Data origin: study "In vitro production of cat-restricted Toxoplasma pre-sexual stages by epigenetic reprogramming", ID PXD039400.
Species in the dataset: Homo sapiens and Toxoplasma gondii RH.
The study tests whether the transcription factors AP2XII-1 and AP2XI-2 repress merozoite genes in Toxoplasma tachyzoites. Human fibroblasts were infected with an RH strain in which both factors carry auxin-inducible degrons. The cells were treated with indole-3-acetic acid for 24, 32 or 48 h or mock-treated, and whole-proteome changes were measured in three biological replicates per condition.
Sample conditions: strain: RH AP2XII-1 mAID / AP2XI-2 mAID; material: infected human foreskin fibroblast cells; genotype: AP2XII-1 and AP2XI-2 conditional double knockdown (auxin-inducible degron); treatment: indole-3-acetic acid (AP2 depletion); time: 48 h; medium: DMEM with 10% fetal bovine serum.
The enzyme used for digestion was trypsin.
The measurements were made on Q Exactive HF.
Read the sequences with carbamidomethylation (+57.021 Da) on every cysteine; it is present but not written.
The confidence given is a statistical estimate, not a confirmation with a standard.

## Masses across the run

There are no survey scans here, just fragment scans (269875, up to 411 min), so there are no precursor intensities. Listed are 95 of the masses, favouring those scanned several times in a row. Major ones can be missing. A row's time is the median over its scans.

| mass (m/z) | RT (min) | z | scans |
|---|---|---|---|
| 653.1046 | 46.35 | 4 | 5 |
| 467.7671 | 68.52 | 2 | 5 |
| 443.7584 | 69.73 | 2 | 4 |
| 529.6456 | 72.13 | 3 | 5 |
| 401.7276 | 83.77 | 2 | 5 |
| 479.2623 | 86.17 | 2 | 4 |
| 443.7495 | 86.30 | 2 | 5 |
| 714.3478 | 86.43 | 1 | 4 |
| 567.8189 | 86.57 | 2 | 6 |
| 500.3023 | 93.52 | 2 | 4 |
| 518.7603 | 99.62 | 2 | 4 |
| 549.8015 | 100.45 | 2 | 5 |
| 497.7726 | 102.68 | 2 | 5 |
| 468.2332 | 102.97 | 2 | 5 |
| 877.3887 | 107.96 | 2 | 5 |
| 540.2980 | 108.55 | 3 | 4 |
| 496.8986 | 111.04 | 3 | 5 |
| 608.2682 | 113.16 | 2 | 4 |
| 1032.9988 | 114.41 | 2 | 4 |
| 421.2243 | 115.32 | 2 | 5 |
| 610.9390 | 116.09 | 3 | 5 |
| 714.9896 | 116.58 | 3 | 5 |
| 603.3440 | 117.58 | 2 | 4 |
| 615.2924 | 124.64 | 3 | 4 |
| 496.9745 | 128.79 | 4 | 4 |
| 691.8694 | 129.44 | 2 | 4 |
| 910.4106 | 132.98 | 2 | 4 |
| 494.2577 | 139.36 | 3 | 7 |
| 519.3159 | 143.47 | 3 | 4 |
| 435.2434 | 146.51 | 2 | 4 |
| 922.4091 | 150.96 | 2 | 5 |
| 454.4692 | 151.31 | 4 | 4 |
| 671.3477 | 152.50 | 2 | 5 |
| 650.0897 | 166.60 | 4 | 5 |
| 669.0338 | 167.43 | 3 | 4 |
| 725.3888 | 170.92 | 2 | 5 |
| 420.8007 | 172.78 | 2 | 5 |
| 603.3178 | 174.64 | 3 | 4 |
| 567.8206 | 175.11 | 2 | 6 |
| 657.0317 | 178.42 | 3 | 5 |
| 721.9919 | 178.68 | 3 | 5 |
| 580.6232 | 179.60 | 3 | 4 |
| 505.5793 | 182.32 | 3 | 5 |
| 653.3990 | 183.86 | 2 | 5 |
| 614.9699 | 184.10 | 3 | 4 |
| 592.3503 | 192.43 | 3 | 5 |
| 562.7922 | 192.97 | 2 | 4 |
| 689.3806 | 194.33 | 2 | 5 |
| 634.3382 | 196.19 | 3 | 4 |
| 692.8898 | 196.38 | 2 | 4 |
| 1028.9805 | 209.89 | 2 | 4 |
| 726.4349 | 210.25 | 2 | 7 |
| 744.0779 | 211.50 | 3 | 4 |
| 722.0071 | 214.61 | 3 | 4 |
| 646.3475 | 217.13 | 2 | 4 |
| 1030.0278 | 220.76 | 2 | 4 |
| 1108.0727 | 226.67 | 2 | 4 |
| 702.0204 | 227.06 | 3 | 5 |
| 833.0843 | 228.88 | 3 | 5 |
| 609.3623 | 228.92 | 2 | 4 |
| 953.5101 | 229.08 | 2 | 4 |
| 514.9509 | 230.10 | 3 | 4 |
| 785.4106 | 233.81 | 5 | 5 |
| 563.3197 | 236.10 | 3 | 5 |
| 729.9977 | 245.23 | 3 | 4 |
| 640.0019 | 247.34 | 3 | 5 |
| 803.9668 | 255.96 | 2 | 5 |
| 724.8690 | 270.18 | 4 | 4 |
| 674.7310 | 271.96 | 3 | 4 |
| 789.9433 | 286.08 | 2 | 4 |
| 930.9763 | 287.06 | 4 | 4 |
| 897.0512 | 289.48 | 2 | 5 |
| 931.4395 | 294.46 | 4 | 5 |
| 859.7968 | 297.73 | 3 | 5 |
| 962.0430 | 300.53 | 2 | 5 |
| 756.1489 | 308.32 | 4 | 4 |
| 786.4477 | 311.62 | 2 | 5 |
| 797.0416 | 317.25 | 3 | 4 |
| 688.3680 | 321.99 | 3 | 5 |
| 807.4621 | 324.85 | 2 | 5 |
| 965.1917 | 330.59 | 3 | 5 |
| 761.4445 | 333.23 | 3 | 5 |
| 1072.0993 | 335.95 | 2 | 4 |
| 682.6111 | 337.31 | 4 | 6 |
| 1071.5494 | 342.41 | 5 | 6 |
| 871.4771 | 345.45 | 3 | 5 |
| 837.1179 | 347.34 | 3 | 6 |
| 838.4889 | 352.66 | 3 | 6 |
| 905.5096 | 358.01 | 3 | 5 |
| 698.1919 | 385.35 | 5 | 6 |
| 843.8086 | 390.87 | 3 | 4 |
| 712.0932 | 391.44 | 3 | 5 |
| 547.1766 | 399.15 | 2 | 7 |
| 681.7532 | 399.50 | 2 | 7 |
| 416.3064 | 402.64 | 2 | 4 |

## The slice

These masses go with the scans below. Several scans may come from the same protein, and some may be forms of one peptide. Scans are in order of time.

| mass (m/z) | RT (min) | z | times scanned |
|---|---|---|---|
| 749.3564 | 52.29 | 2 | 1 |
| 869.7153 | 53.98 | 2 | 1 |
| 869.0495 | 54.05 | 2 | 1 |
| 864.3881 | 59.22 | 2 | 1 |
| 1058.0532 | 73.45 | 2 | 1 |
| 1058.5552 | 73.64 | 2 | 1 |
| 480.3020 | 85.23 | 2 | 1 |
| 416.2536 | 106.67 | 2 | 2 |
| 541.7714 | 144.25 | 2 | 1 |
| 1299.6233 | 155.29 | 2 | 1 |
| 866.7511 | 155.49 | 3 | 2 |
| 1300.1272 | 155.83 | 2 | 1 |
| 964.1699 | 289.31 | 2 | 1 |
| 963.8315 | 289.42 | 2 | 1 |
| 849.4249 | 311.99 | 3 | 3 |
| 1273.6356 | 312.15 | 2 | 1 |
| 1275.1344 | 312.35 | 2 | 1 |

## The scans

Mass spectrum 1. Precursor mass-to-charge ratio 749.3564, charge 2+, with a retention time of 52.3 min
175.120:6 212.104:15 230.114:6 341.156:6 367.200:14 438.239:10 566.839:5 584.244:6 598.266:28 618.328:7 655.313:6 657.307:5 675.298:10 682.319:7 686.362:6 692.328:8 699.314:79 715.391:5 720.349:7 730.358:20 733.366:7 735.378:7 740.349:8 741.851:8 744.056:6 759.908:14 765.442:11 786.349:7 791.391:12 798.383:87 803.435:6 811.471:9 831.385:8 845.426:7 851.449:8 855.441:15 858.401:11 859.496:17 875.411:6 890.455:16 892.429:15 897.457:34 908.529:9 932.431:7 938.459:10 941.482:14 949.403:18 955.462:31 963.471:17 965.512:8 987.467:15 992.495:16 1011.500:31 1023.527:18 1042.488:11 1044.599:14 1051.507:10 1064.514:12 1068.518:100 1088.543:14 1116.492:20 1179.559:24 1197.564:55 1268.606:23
Proposed peptides:
1. ASAAEGNVVTCAYGK (prob. 99%)
Peak identities:
| m/z | ion |
|---|---|
| 212.10 | b(3)-H2O |
| 230.11 | b(3) |
| 367.20 | y(3) |
| 438.24 | y(4) |
| 584.24 | b(7)-NH3 |
| 598.27 | y(5) |
| 682.32 | b(8)-H2O |
| 699.31 | y(6) |
| 740.35 | precursor-H2O(2+) |
| 798.38 | y(7) |
| 897.46 | y(8) |
| 1011.50 | y(9) |
| 1042.49 | b(11)-H2O |
| 1051.51 | y(10)-NH3 |
| 1068.52 | y(10) |
| 1179.56 | y(11)-H2O |
| 1197.56 | y(11) |
| 1268.61 | y(12) |

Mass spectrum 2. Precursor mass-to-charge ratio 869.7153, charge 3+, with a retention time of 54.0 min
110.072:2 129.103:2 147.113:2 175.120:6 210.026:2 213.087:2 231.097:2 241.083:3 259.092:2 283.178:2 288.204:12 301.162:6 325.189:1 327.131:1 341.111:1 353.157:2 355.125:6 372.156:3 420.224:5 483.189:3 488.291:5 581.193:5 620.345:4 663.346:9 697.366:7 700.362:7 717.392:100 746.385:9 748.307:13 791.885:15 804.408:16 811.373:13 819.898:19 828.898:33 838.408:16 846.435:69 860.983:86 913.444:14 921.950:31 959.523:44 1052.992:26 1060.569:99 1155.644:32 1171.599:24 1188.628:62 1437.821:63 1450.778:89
Proposed peptides:
1. EENQDM[Oxidation]SVEDSHQTIEPSISGTR picked at isotope +2 (prob. 90%)
2. EENQ[Deamidated]DM[Oxidation]SVEDSHQTIEPSISGTR picked at isotope +1 (prob. 5%)
Peak identities for the leading candidate:
| m/z | ion |
|---|---|
| 110.07 | immonium H |
| 175.12 | y(1) |
| 231.10 | a(2) |
| 241.08 | b(2)-H2O |
| 259.09 | b(2) |
| 353.16 | internal-SHQ |
| 355.13 | b(3)-H2O |
| 372.16 | internal-ENQ |
| 420.22 | y(4) |
| 483.19 | b(4)-H2O |
| 620.35 | y(6) |
| 663.35 | y(12)(2+) |
| 700.36 | y(7)-NH3 |
| 717.39 | y(7) |
| 819.90 | y(15)-H2O(2+) |
| 828.90 | y(15)(2+) |
| 846.44 | y(8) |
| 913.44 | y(17)-NH3(2+) |
| 921.95 | y(17)(2+) |
| 959.52 | y(9) |
| 1060.57 | y(10) |
| 1171.60 | y(11)-NH3 |
| 1188.63 | y(11) |

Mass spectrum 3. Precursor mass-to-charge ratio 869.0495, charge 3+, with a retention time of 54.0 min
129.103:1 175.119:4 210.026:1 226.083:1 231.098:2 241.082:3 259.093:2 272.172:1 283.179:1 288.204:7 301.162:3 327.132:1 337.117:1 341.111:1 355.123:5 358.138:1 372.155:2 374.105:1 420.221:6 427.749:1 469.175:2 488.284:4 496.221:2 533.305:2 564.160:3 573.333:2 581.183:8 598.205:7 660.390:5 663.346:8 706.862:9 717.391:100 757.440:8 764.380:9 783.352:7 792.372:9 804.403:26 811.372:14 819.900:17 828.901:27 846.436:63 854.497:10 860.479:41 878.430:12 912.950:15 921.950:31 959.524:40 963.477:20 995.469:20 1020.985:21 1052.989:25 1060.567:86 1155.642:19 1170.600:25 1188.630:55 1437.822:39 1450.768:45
Proposed peptides:
1. EENQDM[Oxidation]SVEDSHQTIEPSISGTR (prob. 99%)
Peak identities:
| m/z | ion |
|---|---|
| 175.12 | y(1) |
| 231.10 | a(2) |
| 241.08 | b(2)-H2O |
| 259.09 | b(2) |
| 355.12 | b(3)-H2O |
| 358.14 | internal-NQD |
| 372.16 | internal-ENQ |
| 420.22 | y(4) |
| 533.31 | y(5) |
| 598.21 | b(5)-H2O |
| 663.35 | y(12)(2+) |
| 706.86 | y(13)(2+) |
| 717.39 | y(7) |
| 764.38 | y(14)(2+) |
| 819.90 | y(15)-H2O(2+) |
| 828.90 | y(15)(2+) |
| 846.44 | y(8) |
| 878.43 | y(16)(2+) |
| 912.95 | y(17)-H2O(2+) |
| 921.95 | y(17)(2+) |
| 959.52 | y(9) |
| 995.47 | y(18)(2+) |
| 1020.99 | y(19)-CH4SO(2+) |
| 1052.99 | y(19)(2+) |
| 1060.57 | y(10) |
| 1188.63 | y(11) |
Probable co-eluting peptide: GSRPGKPVQLTEAEIR (2+, m/z 869.49): y(2) 288.20, b(3) 301.16, y(4) 488.28, y(10) 1155.64, b(14) 1450.77

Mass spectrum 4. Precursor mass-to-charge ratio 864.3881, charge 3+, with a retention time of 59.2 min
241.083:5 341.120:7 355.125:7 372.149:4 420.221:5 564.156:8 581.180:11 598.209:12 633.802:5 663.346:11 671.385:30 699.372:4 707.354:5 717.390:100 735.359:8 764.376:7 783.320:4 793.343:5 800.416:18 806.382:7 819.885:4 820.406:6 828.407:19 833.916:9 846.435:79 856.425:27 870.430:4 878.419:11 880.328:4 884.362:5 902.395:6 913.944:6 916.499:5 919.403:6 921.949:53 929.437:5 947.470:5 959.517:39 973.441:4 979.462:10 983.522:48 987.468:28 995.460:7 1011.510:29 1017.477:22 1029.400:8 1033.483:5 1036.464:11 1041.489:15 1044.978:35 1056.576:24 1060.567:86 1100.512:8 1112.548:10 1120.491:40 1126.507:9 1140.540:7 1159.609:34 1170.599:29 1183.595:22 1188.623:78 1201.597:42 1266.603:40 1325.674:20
Proposed peptides:
1. EENQDMSVEDSHQTIEPSISGTR picked at isotope +2 (prob. 99%)
Peak identities:
| m/z | ion |
|---|---|
| 241.08 | b(2)-H2O |
| 355.13 | b(3)-H2O |
| 372.15 | internal-ENQ |
| 420.22 | y(4) |
| 598.21 | b(5)-H2O |
| 663.35 | y(12)(2+) |
| 717.39 | y(7) |
| 764.38 | y(14)(2+) |
| 819.89 | y(15)-H2O(2+) |
| 846.44 | y(8) |
| 921.95 | y(17)(2+) |
| 959.52 | y(9) |
| 987.47 | y(18)(2+) |
| 1036.46 | y(19)-NH3(2+) |
| 1044.98 | y(19)(2+) |
| 1060.57 | y(10) |
| 1188.62 | y(11) |
| 1325.67 | y(12) |

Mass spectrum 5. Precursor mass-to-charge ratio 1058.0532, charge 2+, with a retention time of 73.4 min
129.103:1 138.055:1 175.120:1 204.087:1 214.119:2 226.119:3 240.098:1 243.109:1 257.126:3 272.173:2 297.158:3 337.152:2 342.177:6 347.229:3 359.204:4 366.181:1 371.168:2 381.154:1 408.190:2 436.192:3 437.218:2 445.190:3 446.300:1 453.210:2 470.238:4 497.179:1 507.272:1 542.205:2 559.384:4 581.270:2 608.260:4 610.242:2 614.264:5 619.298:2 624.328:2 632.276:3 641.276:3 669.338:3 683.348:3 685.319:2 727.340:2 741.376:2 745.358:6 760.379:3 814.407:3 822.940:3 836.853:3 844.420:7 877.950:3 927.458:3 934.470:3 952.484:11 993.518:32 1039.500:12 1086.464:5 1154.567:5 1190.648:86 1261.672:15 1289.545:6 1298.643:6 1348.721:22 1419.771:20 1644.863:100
Proposed peptides:
1. VNQQPQASAPTSCSVLVTVK picked at isotope +1 (prob. 99%)
Peak identities:
| m/z | ion |
|---|---|
| 129.10 | y(1)-H2O |
| 214.12 | b(2) |
| 226.12 | internal-QP |
| 243.11 | internal-NQ |
| 257.13 | internal-QQ |
| 297.16 | internal-PQA |
| 342.18 | b(3) |
| 347.23 | y(3) |
| 371.17 | internal-NQQ |
| 446.30 | y(4) |
| 453.21 | b(4)-NH3 |
| 470.24 | b(4) |
| 559.38 | y(5) |
| 632.28 | internal-PTSCSV |
| 822.94 | y(16)(2+) |
| 877.95 | y(17)-H2O(2+) |
| 1190.65 | y(11) |
| 1261.67 | y(12) |
| 1348.72 | y(13) |
| 1419.77 | y(14) |
| 1644.86 | y(16) |

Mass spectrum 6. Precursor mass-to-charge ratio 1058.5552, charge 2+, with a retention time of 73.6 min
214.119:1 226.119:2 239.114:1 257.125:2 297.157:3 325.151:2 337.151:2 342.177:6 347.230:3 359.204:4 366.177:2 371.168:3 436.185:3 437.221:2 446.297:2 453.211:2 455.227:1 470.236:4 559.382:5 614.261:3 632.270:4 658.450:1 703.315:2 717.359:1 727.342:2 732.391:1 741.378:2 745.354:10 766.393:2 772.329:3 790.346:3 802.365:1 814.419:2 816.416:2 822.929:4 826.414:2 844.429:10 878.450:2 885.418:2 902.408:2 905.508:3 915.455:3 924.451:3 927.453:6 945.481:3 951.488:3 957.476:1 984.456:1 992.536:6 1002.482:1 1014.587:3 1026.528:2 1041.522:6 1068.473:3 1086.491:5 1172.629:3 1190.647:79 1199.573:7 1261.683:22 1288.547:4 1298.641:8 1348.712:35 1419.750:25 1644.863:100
Proposed peptides:
1. VNQQPQASAPTSCSVLVTVK picked at isotope +2 (prob. 99%)
Peak identities:
| m/z | ion |
|---|---|
| 214.12 | b(2) |
| 226.12 | internal-QP |
| 257.13 | internal-QQ |
| 297.16 | internal-PQA |
| 325.15 | b(3)-NH3 |
| 342.18 | b(3) |
| 347.23 | y(3) |
| 371.17 | internal-NQQ |
| 446.30 | y(4) |
| 453.21 | b(4)-NH3 |
| 455.23 | internal-PQASA |
| 470.24 | b(4) |
| 559.38 | y(5) |
| 632.27 | internal-PTSCSV |
| 658.45 | y(6) |
| 814.42 | y(16)-NH3(2+) |
| 822.93 | y(16)(2+) |
| 878.45 | y(17)-NH3(2+) |
| 905.51 | y(8) |
| 924.45 | b(9) |
| 992.54 | y(9) |
| 1172.63 | y(11)-H2O |
| 1190.65 | y(11) |
| 1261.68 | y(12) |
| 1348.71 | y(13) |
| 1419.75 | y(14) |
| 1644.86 | y(16) |

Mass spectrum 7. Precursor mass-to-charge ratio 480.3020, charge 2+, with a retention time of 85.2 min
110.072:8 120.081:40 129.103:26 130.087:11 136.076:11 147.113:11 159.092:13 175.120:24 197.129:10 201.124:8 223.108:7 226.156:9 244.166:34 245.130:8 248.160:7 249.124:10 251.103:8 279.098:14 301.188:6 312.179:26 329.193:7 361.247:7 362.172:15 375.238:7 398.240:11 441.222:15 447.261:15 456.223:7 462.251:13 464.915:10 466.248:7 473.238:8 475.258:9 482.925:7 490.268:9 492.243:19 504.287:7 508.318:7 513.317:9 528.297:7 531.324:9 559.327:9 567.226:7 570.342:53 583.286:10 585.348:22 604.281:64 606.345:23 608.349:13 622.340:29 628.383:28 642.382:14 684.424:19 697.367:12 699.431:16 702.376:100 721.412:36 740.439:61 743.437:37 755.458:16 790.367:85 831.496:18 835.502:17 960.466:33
Proposed peptides:
1. KFVDILPK (prob. 99%)
Peak identities:
| m/z | ion |
|---|---|
| 120.08 | immonium F |
| 129.10 | y(1)-H2O |
| 130.09 | y(1)-NH3 |
| 147.11 | y(1) |
| 226.16 | y(2)-H2O |
| 244.17 | y(2) |
| 375.24 | b(3) |
| 398.24 | b(7)-H2O(2+) |
| 473.24 | b(4)-NH3 |
| 490.27 | b(4) |
| 585.35 | b(5)-H2O |
| 684.42 | y(6) |
| 831.50 | y(7) |

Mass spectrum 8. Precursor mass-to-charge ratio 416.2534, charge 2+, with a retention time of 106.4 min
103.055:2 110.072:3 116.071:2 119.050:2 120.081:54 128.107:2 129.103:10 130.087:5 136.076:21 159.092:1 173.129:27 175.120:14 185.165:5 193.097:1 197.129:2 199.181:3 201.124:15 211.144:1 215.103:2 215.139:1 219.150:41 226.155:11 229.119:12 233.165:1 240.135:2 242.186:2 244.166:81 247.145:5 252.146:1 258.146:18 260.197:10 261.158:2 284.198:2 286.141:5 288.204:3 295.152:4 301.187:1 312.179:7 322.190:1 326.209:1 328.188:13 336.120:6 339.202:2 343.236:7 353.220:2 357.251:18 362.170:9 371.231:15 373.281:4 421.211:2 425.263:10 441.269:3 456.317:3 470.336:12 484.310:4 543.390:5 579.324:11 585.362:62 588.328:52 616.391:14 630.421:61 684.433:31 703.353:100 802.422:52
Compared with scan 7, this peptide measures about 128.10 Da lighter. Recurring here: that scan's y(2) and y(6). Shifted by that mass: scan 7's b(3) to 247.15 (b(2) here), b(4) to 362.17 (b(3) here).
Proposed peptides:
1. FVDILPK (prob. 99%)
Peak identities:
| m/z | ion |
|---|---|
| 120.08 | immonium F |
| 129.10 | y(1)-H2O |
| 130.09 | y(1)-NH3 |
| 201.12 | internal-DI-CO |
| 211.14 | internal-LP |
| 215.10 | internal-VD |
| 219.15 | a(2) |
| 226.16 | y(2)-H2O |
| 229.12 | internal-DI |
| 244.17 | y(2) |
| 247.15 | b(2) |
| 328.19 | internal-VDI |
| 357.25 | y(3) |
| 362.17 | b(3) |
| 441.27 | internal-VDIL |
| 470.34 | y(4) |
| 585.36 | y(5) |
| 684.43 | y(6) |

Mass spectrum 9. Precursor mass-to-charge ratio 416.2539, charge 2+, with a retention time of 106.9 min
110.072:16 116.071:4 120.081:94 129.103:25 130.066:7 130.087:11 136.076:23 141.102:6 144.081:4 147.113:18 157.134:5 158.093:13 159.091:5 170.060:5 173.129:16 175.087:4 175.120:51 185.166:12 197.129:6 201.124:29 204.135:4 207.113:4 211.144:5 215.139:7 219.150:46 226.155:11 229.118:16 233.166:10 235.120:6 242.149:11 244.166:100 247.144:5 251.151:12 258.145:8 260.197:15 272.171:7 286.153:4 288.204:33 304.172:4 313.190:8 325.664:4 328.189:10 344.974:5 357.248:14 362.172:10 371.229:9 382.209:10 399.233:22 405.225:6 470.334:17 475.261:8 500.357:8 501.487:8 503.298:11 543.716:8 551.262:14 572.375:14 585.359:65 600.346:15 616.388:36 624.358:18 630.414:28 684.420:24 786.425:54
The same precursor as scan 8. Recurring here: that scan's b(2), b(3), y(2), y(3), y(4), y(5) and y(6).
Proposed peptides:
1. FVDILPK (prob. 99%)
Peak identities:
| m/z | ion |
|---|---|
| 120.08 | immonium F |
| 129.10 | y(1)-H2O |
| 130.09 | y(1)-NH3 |
| 147.11 | y(1) |
| 219.15 | a(2) |
| 226.16 | y(2)-H2O |
| 244.17 | y(2) |
| 247.14 | b(2) |
| 328.19 | internal-VDI |
| 357.25 | y(3) |
| 362.17 | b(3) |
| 470.33 | y(4) |
| 475.26 | b(4) |
| 585.36 | y(5) |
| 684.42 | y(6) |

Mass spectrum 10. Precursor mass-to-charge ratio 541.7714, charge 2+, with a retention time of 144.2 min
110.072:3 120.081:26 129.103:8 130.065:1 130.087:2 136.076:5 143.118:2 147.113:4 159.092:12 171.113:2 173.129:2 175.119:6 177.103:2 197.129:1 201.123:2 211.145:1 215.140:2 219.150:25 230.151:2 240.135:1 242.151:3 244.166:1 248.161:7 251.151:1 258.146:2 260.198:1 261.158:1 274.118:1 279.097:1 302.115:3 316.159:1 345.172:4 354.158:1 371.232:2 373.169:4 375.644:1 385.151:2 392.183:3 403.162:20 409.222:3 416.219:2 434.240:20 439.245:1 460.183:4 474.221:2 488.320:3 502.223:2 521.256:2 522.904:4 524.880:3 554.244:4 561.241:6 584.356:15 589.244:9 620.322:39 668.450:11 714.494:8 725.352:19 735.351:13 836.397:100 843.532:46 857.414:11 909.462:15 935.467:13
Proposed peptides:
1. FVTDWWTK (prob. 99%)
Peak identities:
| m/z | ion |
|---|---|
| 120.08 | immonium F |
| 129.10 | y(1)-H2O |
| 130.09 | y(1)-NH3 |
| 147.11 | y(1) |
| 159.09 | immonium W |
| 173.13 | internal-VT-CO |
| 201.12 | internal-VT |
| 219.15 | a(2) |
| 230.15 | y(2)-H2O |
| 248.16 | y(2) |
| 274.12 | internal-DW-CO |
| 302.12 | internal-DW |
| 345.17 | internal-WW-CO |
| 373.17 | internal-WW |
| 385.15 | internal-TDW-H2O |
| 403.16 | internal-TDW |
| 434.24 | y(3) |
| 589.24 | internal-TDWW |
| 620.32 | y(4) |
| 735.35 | y(5) |
| 836.40 | y(6) |
| 935.47 | y(7) |

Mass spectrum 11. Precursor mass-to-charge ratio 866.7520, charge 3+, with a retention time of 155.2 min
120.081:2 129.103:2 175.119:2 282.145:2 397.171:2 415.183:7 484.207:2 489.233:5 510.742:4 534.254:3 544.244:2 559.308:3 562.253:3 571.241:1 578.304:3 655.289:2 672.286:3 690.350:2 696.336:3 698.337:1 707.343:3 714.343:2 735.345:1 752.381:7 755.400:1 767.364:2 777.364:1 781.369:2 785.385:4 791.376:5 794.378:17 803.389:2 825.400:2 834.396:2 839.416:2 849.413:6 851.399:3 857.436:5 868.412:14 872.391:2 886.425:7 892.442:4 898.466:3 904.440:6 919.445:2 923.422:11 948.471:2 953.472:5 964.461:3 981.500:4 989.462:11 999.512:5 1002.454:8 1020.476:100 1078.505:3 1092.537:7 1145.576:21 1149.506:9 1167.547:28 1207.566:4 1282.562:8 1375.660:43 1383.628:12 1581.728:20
Proposed peptides:
1. ATSGNASTLTIPTTDFPESEQQFR (prob. 99%)
Peak identities:
| m/z | ion |
|---|---|
| 120.08 | immonium F |
| 175.12 | y(1) |
| 415.18 | internal-PTTD |
| 510.74 | y(8)(2+) |
| 562.25 | internal-PTTDF |
| 571.24 | b(7)-H2O |
| 578.30 | y(4) |
| 672.29 | b(8)-H2O |
| 707.34 | y(5) |
| 777.36 | y(6)-NH3 |
| 785.39 | b(9)-H2O |
| 791.38 | y(13)(2+) |
| 794.38 | y(6) |
| 803.39 | b(9) |
| 886.43 | b(10)-H2O |
| 904.44 | b(10) |
| 923.42 | y(7) |
| 999.51 | b(11)-H2O |
| 1002.45 | y(8)-H2O |
| 1020.48 | y(8) |
| 1167.55 | y(9) |
| 1282.56 | y(10) |
| 1383.63 | y(11) |
| 1581.73 | y(13) |

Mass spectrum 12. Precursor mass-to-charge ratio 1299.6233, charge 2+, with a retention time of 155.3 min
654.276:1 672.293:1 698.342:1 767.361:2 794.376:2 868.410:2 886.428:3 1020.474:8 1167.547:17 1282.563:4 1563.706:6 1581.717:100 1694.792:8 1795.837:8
Same neutral mass as scan 11, in a different charge state and at about the same time. Shared peaks include scan 11's y(6), y(8), y(9), y(10) and y(13).
Proposed peptides:
1. ATSGNASTLTIPTTDFPESEQQFR (prob. 90%)
Peak identities:
| m/z | ion |
|---|---|
| 672.29 | b(8)-H2O |
| 794.38 | y(6) |
| 886.43 | b(10)-H2O |
| 1020.47 | y(8) |
| 1167.55 | y(9) |
| 1282.56 | y(10) |
| 1563.71 | y(13)-H2O |
| 1581.72 | y(13) |
| 1694.79 | y(14) |
| 1795.84 | y(15) |

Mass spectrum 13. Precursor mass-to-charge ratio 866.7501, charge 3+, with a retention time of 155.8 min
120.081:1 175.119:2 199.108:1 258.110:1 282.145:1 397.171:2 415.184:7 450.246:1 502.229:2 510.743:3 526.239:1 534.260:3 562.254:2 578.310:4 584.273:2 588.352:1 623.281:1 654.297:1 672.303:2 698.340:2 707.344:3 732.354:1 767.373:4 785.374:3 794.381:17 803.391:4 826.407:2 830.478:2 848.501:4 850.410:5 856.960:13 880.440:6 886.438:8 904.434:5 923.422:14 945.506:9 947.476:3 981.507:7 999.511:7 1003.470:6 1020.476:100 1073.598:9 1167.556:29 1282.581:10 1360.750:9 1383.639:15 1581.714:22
The same neutral mass as scan 12, at another charge and at about the same time. Recurring here: that scan's y(6), y(8), y(9), y(10) and y(13).
Proposed peptides:
1. ATSGNASTLTIPTTDFPESEQQFR (prob. 99%)
Peak identities:
| m/z | ion |
|---|---|
| 120.08 | immonium F |
| 175.12 | y(1) |
| 199.11 | internal-PT |
| 258.11 | internal-EQ |
| 415.18 | internal-PTTD |
| 450.25 | y(3) |
| 502.23 | b(6) |
| 510.74 | y(8)(2+) |
| 562.25 | internal-PTTDF |
| 578.31 | y(4) |
| 584.27 | y(9)(2+) |
| 672.30 | b(8)-H2O |
| 707.34 | y(5) |
| 785.37 | b(9)-H2O |
| 794.38 | y(6) |
| 803.39 | b(9) |
| 886.44 | b(10)-H2O |
| 904.43 | b(10) |
| 923.42 | y(7) |
| 999.51 | b(11)-H2O |
| 1020.48 | y(8) |
| 1167.56 | y(9) |
| 1282.58 | y(10) |
| 1383.64 | y(11) |
| 1581.71 | y(13) |

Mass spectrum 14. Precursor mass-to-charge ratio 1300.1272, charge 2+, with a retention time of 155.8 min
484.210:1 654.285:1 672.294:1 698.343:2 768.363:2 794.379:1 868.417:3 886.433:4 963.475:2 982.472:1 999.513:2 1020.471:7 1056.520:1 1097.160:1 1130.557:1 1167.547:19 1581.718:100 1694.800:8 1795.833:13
Proposed peptides:
1. ATSGNASTLTIPTTDFPESEQQFR picked at isotope +1 (prob. 90%)
Peak identities:
| m/z | ion |
|---|---|
| 484.21 | b(6)-H2O |
| 672.29 | b(8)-H2O |
| 794.38 | y(6) |
| 886.43 | b(10)-H2O |
| 999.51 | b(11)-H2O |
| 1020.47 | y(8) |
| 1167.55 | y(9) |
| 1581.72 | y(13) |
| 1694.80 | y(14) |
| 1795.83 | y(15) |

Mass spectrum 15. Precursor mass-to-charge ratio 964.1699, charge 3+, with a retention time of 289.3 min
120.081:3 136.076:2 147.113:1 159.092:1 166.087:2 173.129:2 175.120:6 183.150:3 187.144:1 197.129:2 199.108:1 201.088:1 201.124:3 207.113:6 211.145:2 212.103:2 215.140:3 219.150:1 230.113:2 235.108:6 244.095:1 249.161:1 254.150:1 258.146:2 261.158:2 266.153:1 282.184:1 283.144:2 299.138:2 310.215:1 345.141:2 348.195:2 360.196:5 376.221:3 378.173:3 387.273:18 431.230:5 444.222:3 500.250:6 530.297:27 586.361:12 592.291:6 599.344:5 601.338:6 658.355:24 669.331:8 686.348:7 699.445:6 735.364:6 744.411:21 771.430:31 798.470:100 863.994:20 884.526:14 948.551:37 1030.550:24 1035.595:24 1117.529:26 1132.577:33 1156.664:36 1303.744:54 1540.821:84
Proposed peptides:
1. VSRDEVSNTEWSLELLESDLPLTQK picked at isotope +2 (prob. 90%)
Peak identities:
| m/z | ion |
|---|---|
| 147.11 | y(1) |
| 159.09 | immonium W |
| 258.15 | y(2)-NH3 |
| 376.22 | y(3) |
| 444.22 | b(8)(2+) |
| 586.36 | y(5) |
| 658.36 | a(6) |
| 669.33 | b(6)-NH3 |
| 686.35 | b(6) |
| 699.45 | y(6) |
| 1030.55 | y(9) |
| 1117.53 | b(10) |

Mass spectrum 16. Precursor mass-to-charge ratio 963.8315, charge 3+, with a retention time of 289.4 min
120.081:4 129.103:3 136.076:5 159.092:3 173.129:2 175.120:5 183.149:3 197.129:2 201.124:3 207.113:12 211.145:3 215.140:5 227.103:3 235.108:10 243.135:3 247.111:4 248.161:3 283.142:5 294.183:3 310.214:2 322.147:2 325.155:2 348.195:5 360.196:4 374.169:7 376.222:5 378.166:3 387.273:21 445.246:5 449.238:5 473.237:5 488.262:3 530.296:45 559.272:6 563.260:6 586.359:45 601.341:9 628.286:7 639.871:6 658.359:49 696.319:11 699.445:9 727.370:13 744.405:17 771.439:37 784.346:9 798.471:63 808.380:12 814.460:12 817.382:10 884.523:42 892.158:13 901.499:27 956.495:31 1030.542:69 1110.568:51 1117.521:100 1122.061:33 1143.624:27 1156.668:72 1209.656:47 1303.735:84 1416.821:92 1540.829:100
Proposed peptides:
1. VSRDEVSNTEWSLELLESDLPLTQK picked at isotope +1 (prob. 90%)
Peak identities:
| m/z | ion |
|---|---|
| 129.10 | y(1)-H2O |
| 159.09 | immonium W |
| 376.22 | y(3) |
| 586.36 | y(5) |
| 699.45 | y(6) |
| 808.38 | b(14)-NH3(2+) |
| 814.46 | y(7) |
| 901.50 | y(8) |
| 1030.54 | y(9) |
| 1117.52 | b(10) |
| 1143.62 | y(10) |

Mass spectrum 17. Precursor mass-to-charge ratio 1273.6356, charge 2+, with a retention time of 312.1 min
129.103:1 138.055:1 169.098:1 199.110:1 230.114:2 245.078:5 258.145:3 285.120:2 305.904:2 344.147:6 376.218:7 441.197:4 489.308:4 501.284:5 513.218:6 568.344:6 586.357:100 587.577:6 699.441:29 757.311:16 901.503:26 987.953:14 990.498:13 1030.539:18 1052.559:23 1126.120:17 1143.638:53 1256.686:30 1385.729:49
Proposed peptides:
1. DEVSNTEWSLELLESDLPLTQK (prob. 99%)
Peak identities:
| m/z | ion |
|---|---|
| 129.10 | y(1)-H2O |
| 230.11 | internal-TQ |
| 245.08 | b(2) |
| 258.15 | y(2)-NH3 |
| 344.15 | b(3) |
| 376.22 | y(3) |
| 489.31 | y(4) |
| 568.34 | y(5)-H2O |
| 586.36 | y(5) |
| 699.44 | y(6) |
| 757.31 | b(7)-H2O |
| 901.50 | y(8) |
| 1030.54 | y(9) |
| 1143.64 | y(10) |
| 1256.69 | y(11) |
| 1385.73 | y(12) |

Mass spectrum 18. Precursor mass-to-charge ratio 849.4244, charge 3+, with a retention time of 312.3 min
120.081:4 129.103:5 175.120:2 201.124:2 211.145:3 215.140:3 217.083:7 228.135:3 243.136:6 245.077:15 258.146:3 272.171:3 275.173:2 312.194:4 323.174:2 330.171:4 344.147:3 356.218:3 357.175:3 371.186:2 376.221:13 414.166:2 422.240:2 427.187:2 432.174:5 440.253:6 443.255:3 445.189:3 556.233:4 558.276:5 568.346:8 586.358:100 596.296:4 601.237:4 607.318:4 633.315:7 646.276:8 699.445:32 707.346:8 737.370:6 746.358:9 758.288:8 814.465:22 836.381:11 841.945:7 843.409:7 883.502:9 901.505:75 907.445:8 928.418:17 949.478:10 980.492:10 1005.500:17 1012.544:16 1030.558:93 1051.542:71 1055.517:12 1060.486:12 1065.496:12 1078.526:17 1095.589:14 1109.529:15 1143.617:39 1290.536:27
The same neutral mass as scan 17, at another charge and at about the same time. The peaks in common include scan 17's b(2), b(3), y(3), y(5), y(6), y(8), y(9) and y(10).
Proposed peptides:
1. DEVSNTEWSLELLESDLPLTQK (prob. 99%)
Peak identities:
| m/z | ion |
|---|---|
| 129.10 | y(1)-H2O |
| 201.12 | internal-SL |
| 211.15 | internal-LP |
| 215.14 | internal-LT |
| 217.08 | a(2) |
| 243.14 | internal-LE |
| 245.08 | b(2) |
| 258.15 | y(2)-NH3 |
| 275.17 | y(2) |
| 312.19 | internal-PLT |
| 344.15 | b(3) |
| 356.22 | internal-LEL |
| 376.22 | y(3) |
| 432.17 | internal-SNTE |
| 440.25 | internal-PLTQ |
| 443.26 | internal-SLEL |
| 568.35 | y(5)-H2O |
| 586.36 | y(5) |
| 646.28 | b(6) |
| 699.45 | y(6) |
| 758.29 | b(7)-NH3 |
| 814.47 | y(7) |
| 883.50 | y(8)-H2O |
| 901.51 | y(8) |
| 1012.54 | y(9)-H2O |
| 1030.56 | y(9) |
| 1143.62 | y(10) |

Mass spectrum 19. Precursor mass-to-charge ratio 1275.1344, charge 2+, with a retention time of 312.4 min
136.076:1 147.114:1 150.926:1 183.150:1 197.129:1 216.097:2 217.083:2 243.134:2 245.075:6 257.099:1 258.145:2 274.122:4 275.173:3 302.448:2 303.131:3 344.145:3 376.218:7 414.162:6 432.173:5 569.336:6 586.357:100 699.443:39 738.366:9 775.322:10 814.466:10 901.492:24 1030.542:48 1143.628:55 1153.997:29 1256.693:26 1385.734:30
Proposed peptides:
1. DEVSNTEWSLELLESDLPLTQK picked at isotope +3 (prob. 95%)
Peak identities:
| m/z | ion |
|---|---|
| 147.11 | y(1) |
| 216.10 | internal-NT |
| 217.08 | a(2) |
| 243.13 | internal-LE |
| 245.08 | b(2) |
| 258.15 | y(2)-NH3 |
| 275.17 | y(2) |
| 303.13 | internal-SNT |
| 344.15 | b(3) |
| 376.22 | y(3) |
| 432.17 | internal-SNTE |
| 569.34 | y(5)-NH3 |
| 586.36 | y(5) |
| 699.44 | y(6) |
| 775.32 | b(7) |
| 814.47 | y(7) |
| 901.49 | y(8) |
| 1030.54 | y(9) |
| 1143.63 | y(10) |
| 1256.69 | y(11) |
| 1385.73 | y(12) |

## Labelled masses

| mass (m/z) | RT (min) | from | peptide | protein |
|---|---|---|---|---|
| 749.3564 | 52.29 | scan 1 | ASAAEGNVVTCAYGK | SAG-related sequence SRS16A (A0A7J6KCP2) |
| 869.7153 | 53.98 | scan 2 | EENQDM[Oxidation]SVEDSHQTIEPSISGTR picked at isotope +2 | SAG-related sequence SRS16A (A0A7J6KCP2) |
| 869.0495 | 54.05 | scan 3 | EENQDM[Oxidation]SVEDSHQTIEPSISGTR | SAG-related sequence SRS16A (A0A7J6KCP2) |
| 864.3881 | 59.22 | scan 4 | EENQDMSVEDSHQTIEPSISGTR picked at isotope +2 | SAG-related sequence SRS16A (A0A7J6KCP2) |
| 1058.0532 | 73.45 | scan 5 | VNQQPQASAPTSCSVLVTVK picked at isotope +1 | SAG-related sequence SRS16A (A0A7J6KCP2) |
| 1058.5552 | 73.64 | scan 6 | VNQQPQASAPTSCSVLVTVK picked at isotope +2 | SAG-related sequence SRS16A (A0A7J6KCP2) |
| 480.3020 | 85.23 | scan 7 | KFVDILPK | SAG-related sequence SRS16A (A0A7J6KCP2) |
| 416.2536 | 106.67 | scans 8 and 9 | FVDILPK | SAG-related sequence SRS16A (A0A7J6KCP2) |
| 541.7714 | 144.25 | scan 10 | FVTDWWTK | SAG-related sequence SRS16A (A0A7J6KCP2) |
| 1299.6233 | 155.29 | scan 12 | ATSGNASTLTIPTTDFPESEQQFR | SAG-related sequence SRS16A (A0A7J6KCP2) |
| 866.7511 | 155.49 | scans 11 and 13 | ATSGNASTLTIPTTDFPESEQQFR | SAG-related sequence SRS16A (A0A7J6KCP2) |
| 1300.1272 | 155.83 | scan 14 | ATSGNASTLTIPTTDFPESEQQFR picked at isotope +1 | SAG-related sequence SRS16A (A0A7J6KCP2) |
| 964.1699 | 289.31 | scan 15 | VSRDEVSNTEWSLELLESDLPLTQK picked at isotope +2 | SAG-related sequence SRS16A (A0A7J6KCP2) |
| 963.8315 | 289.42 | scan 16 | VSRDEVSNTEWSLELLESDLPLTQK picked at isotope +1 | SAG-related sequence SRS16A (A0A7J6KCP2) |
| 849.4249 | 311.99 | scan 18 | DEVSNTEWSLELLESDLPLTQK | SAG-related sequence SRS16A (A0A7J6KCP2) |
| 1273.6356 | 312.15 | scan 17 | DEVSNTEWSLELLESDLPLTQK | SAG-related sequence SRS16A (A0A7J6KCP2) |
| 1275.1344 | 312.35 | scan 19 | DEVSNTEWSLELLESDLPLTQK picked at isotope +3 | SAG-related sequence SRS16A (A0A7J6KCP2) |

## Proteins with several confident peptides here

- Scans 1, 2, 3, 4, 5, 6, 7, 8, 9, 10, 11, 12, 13, 14, 15, 16, 17, 18 and 19: 9 peptides of SAG-related sequence SRS16A (TGRH88_006910, A0A7J6KCP2, Toxoplasma gondii). These scans cover residues 44-66, 166-190, 223-237, 288-327 and 345-364 of its 396 residues.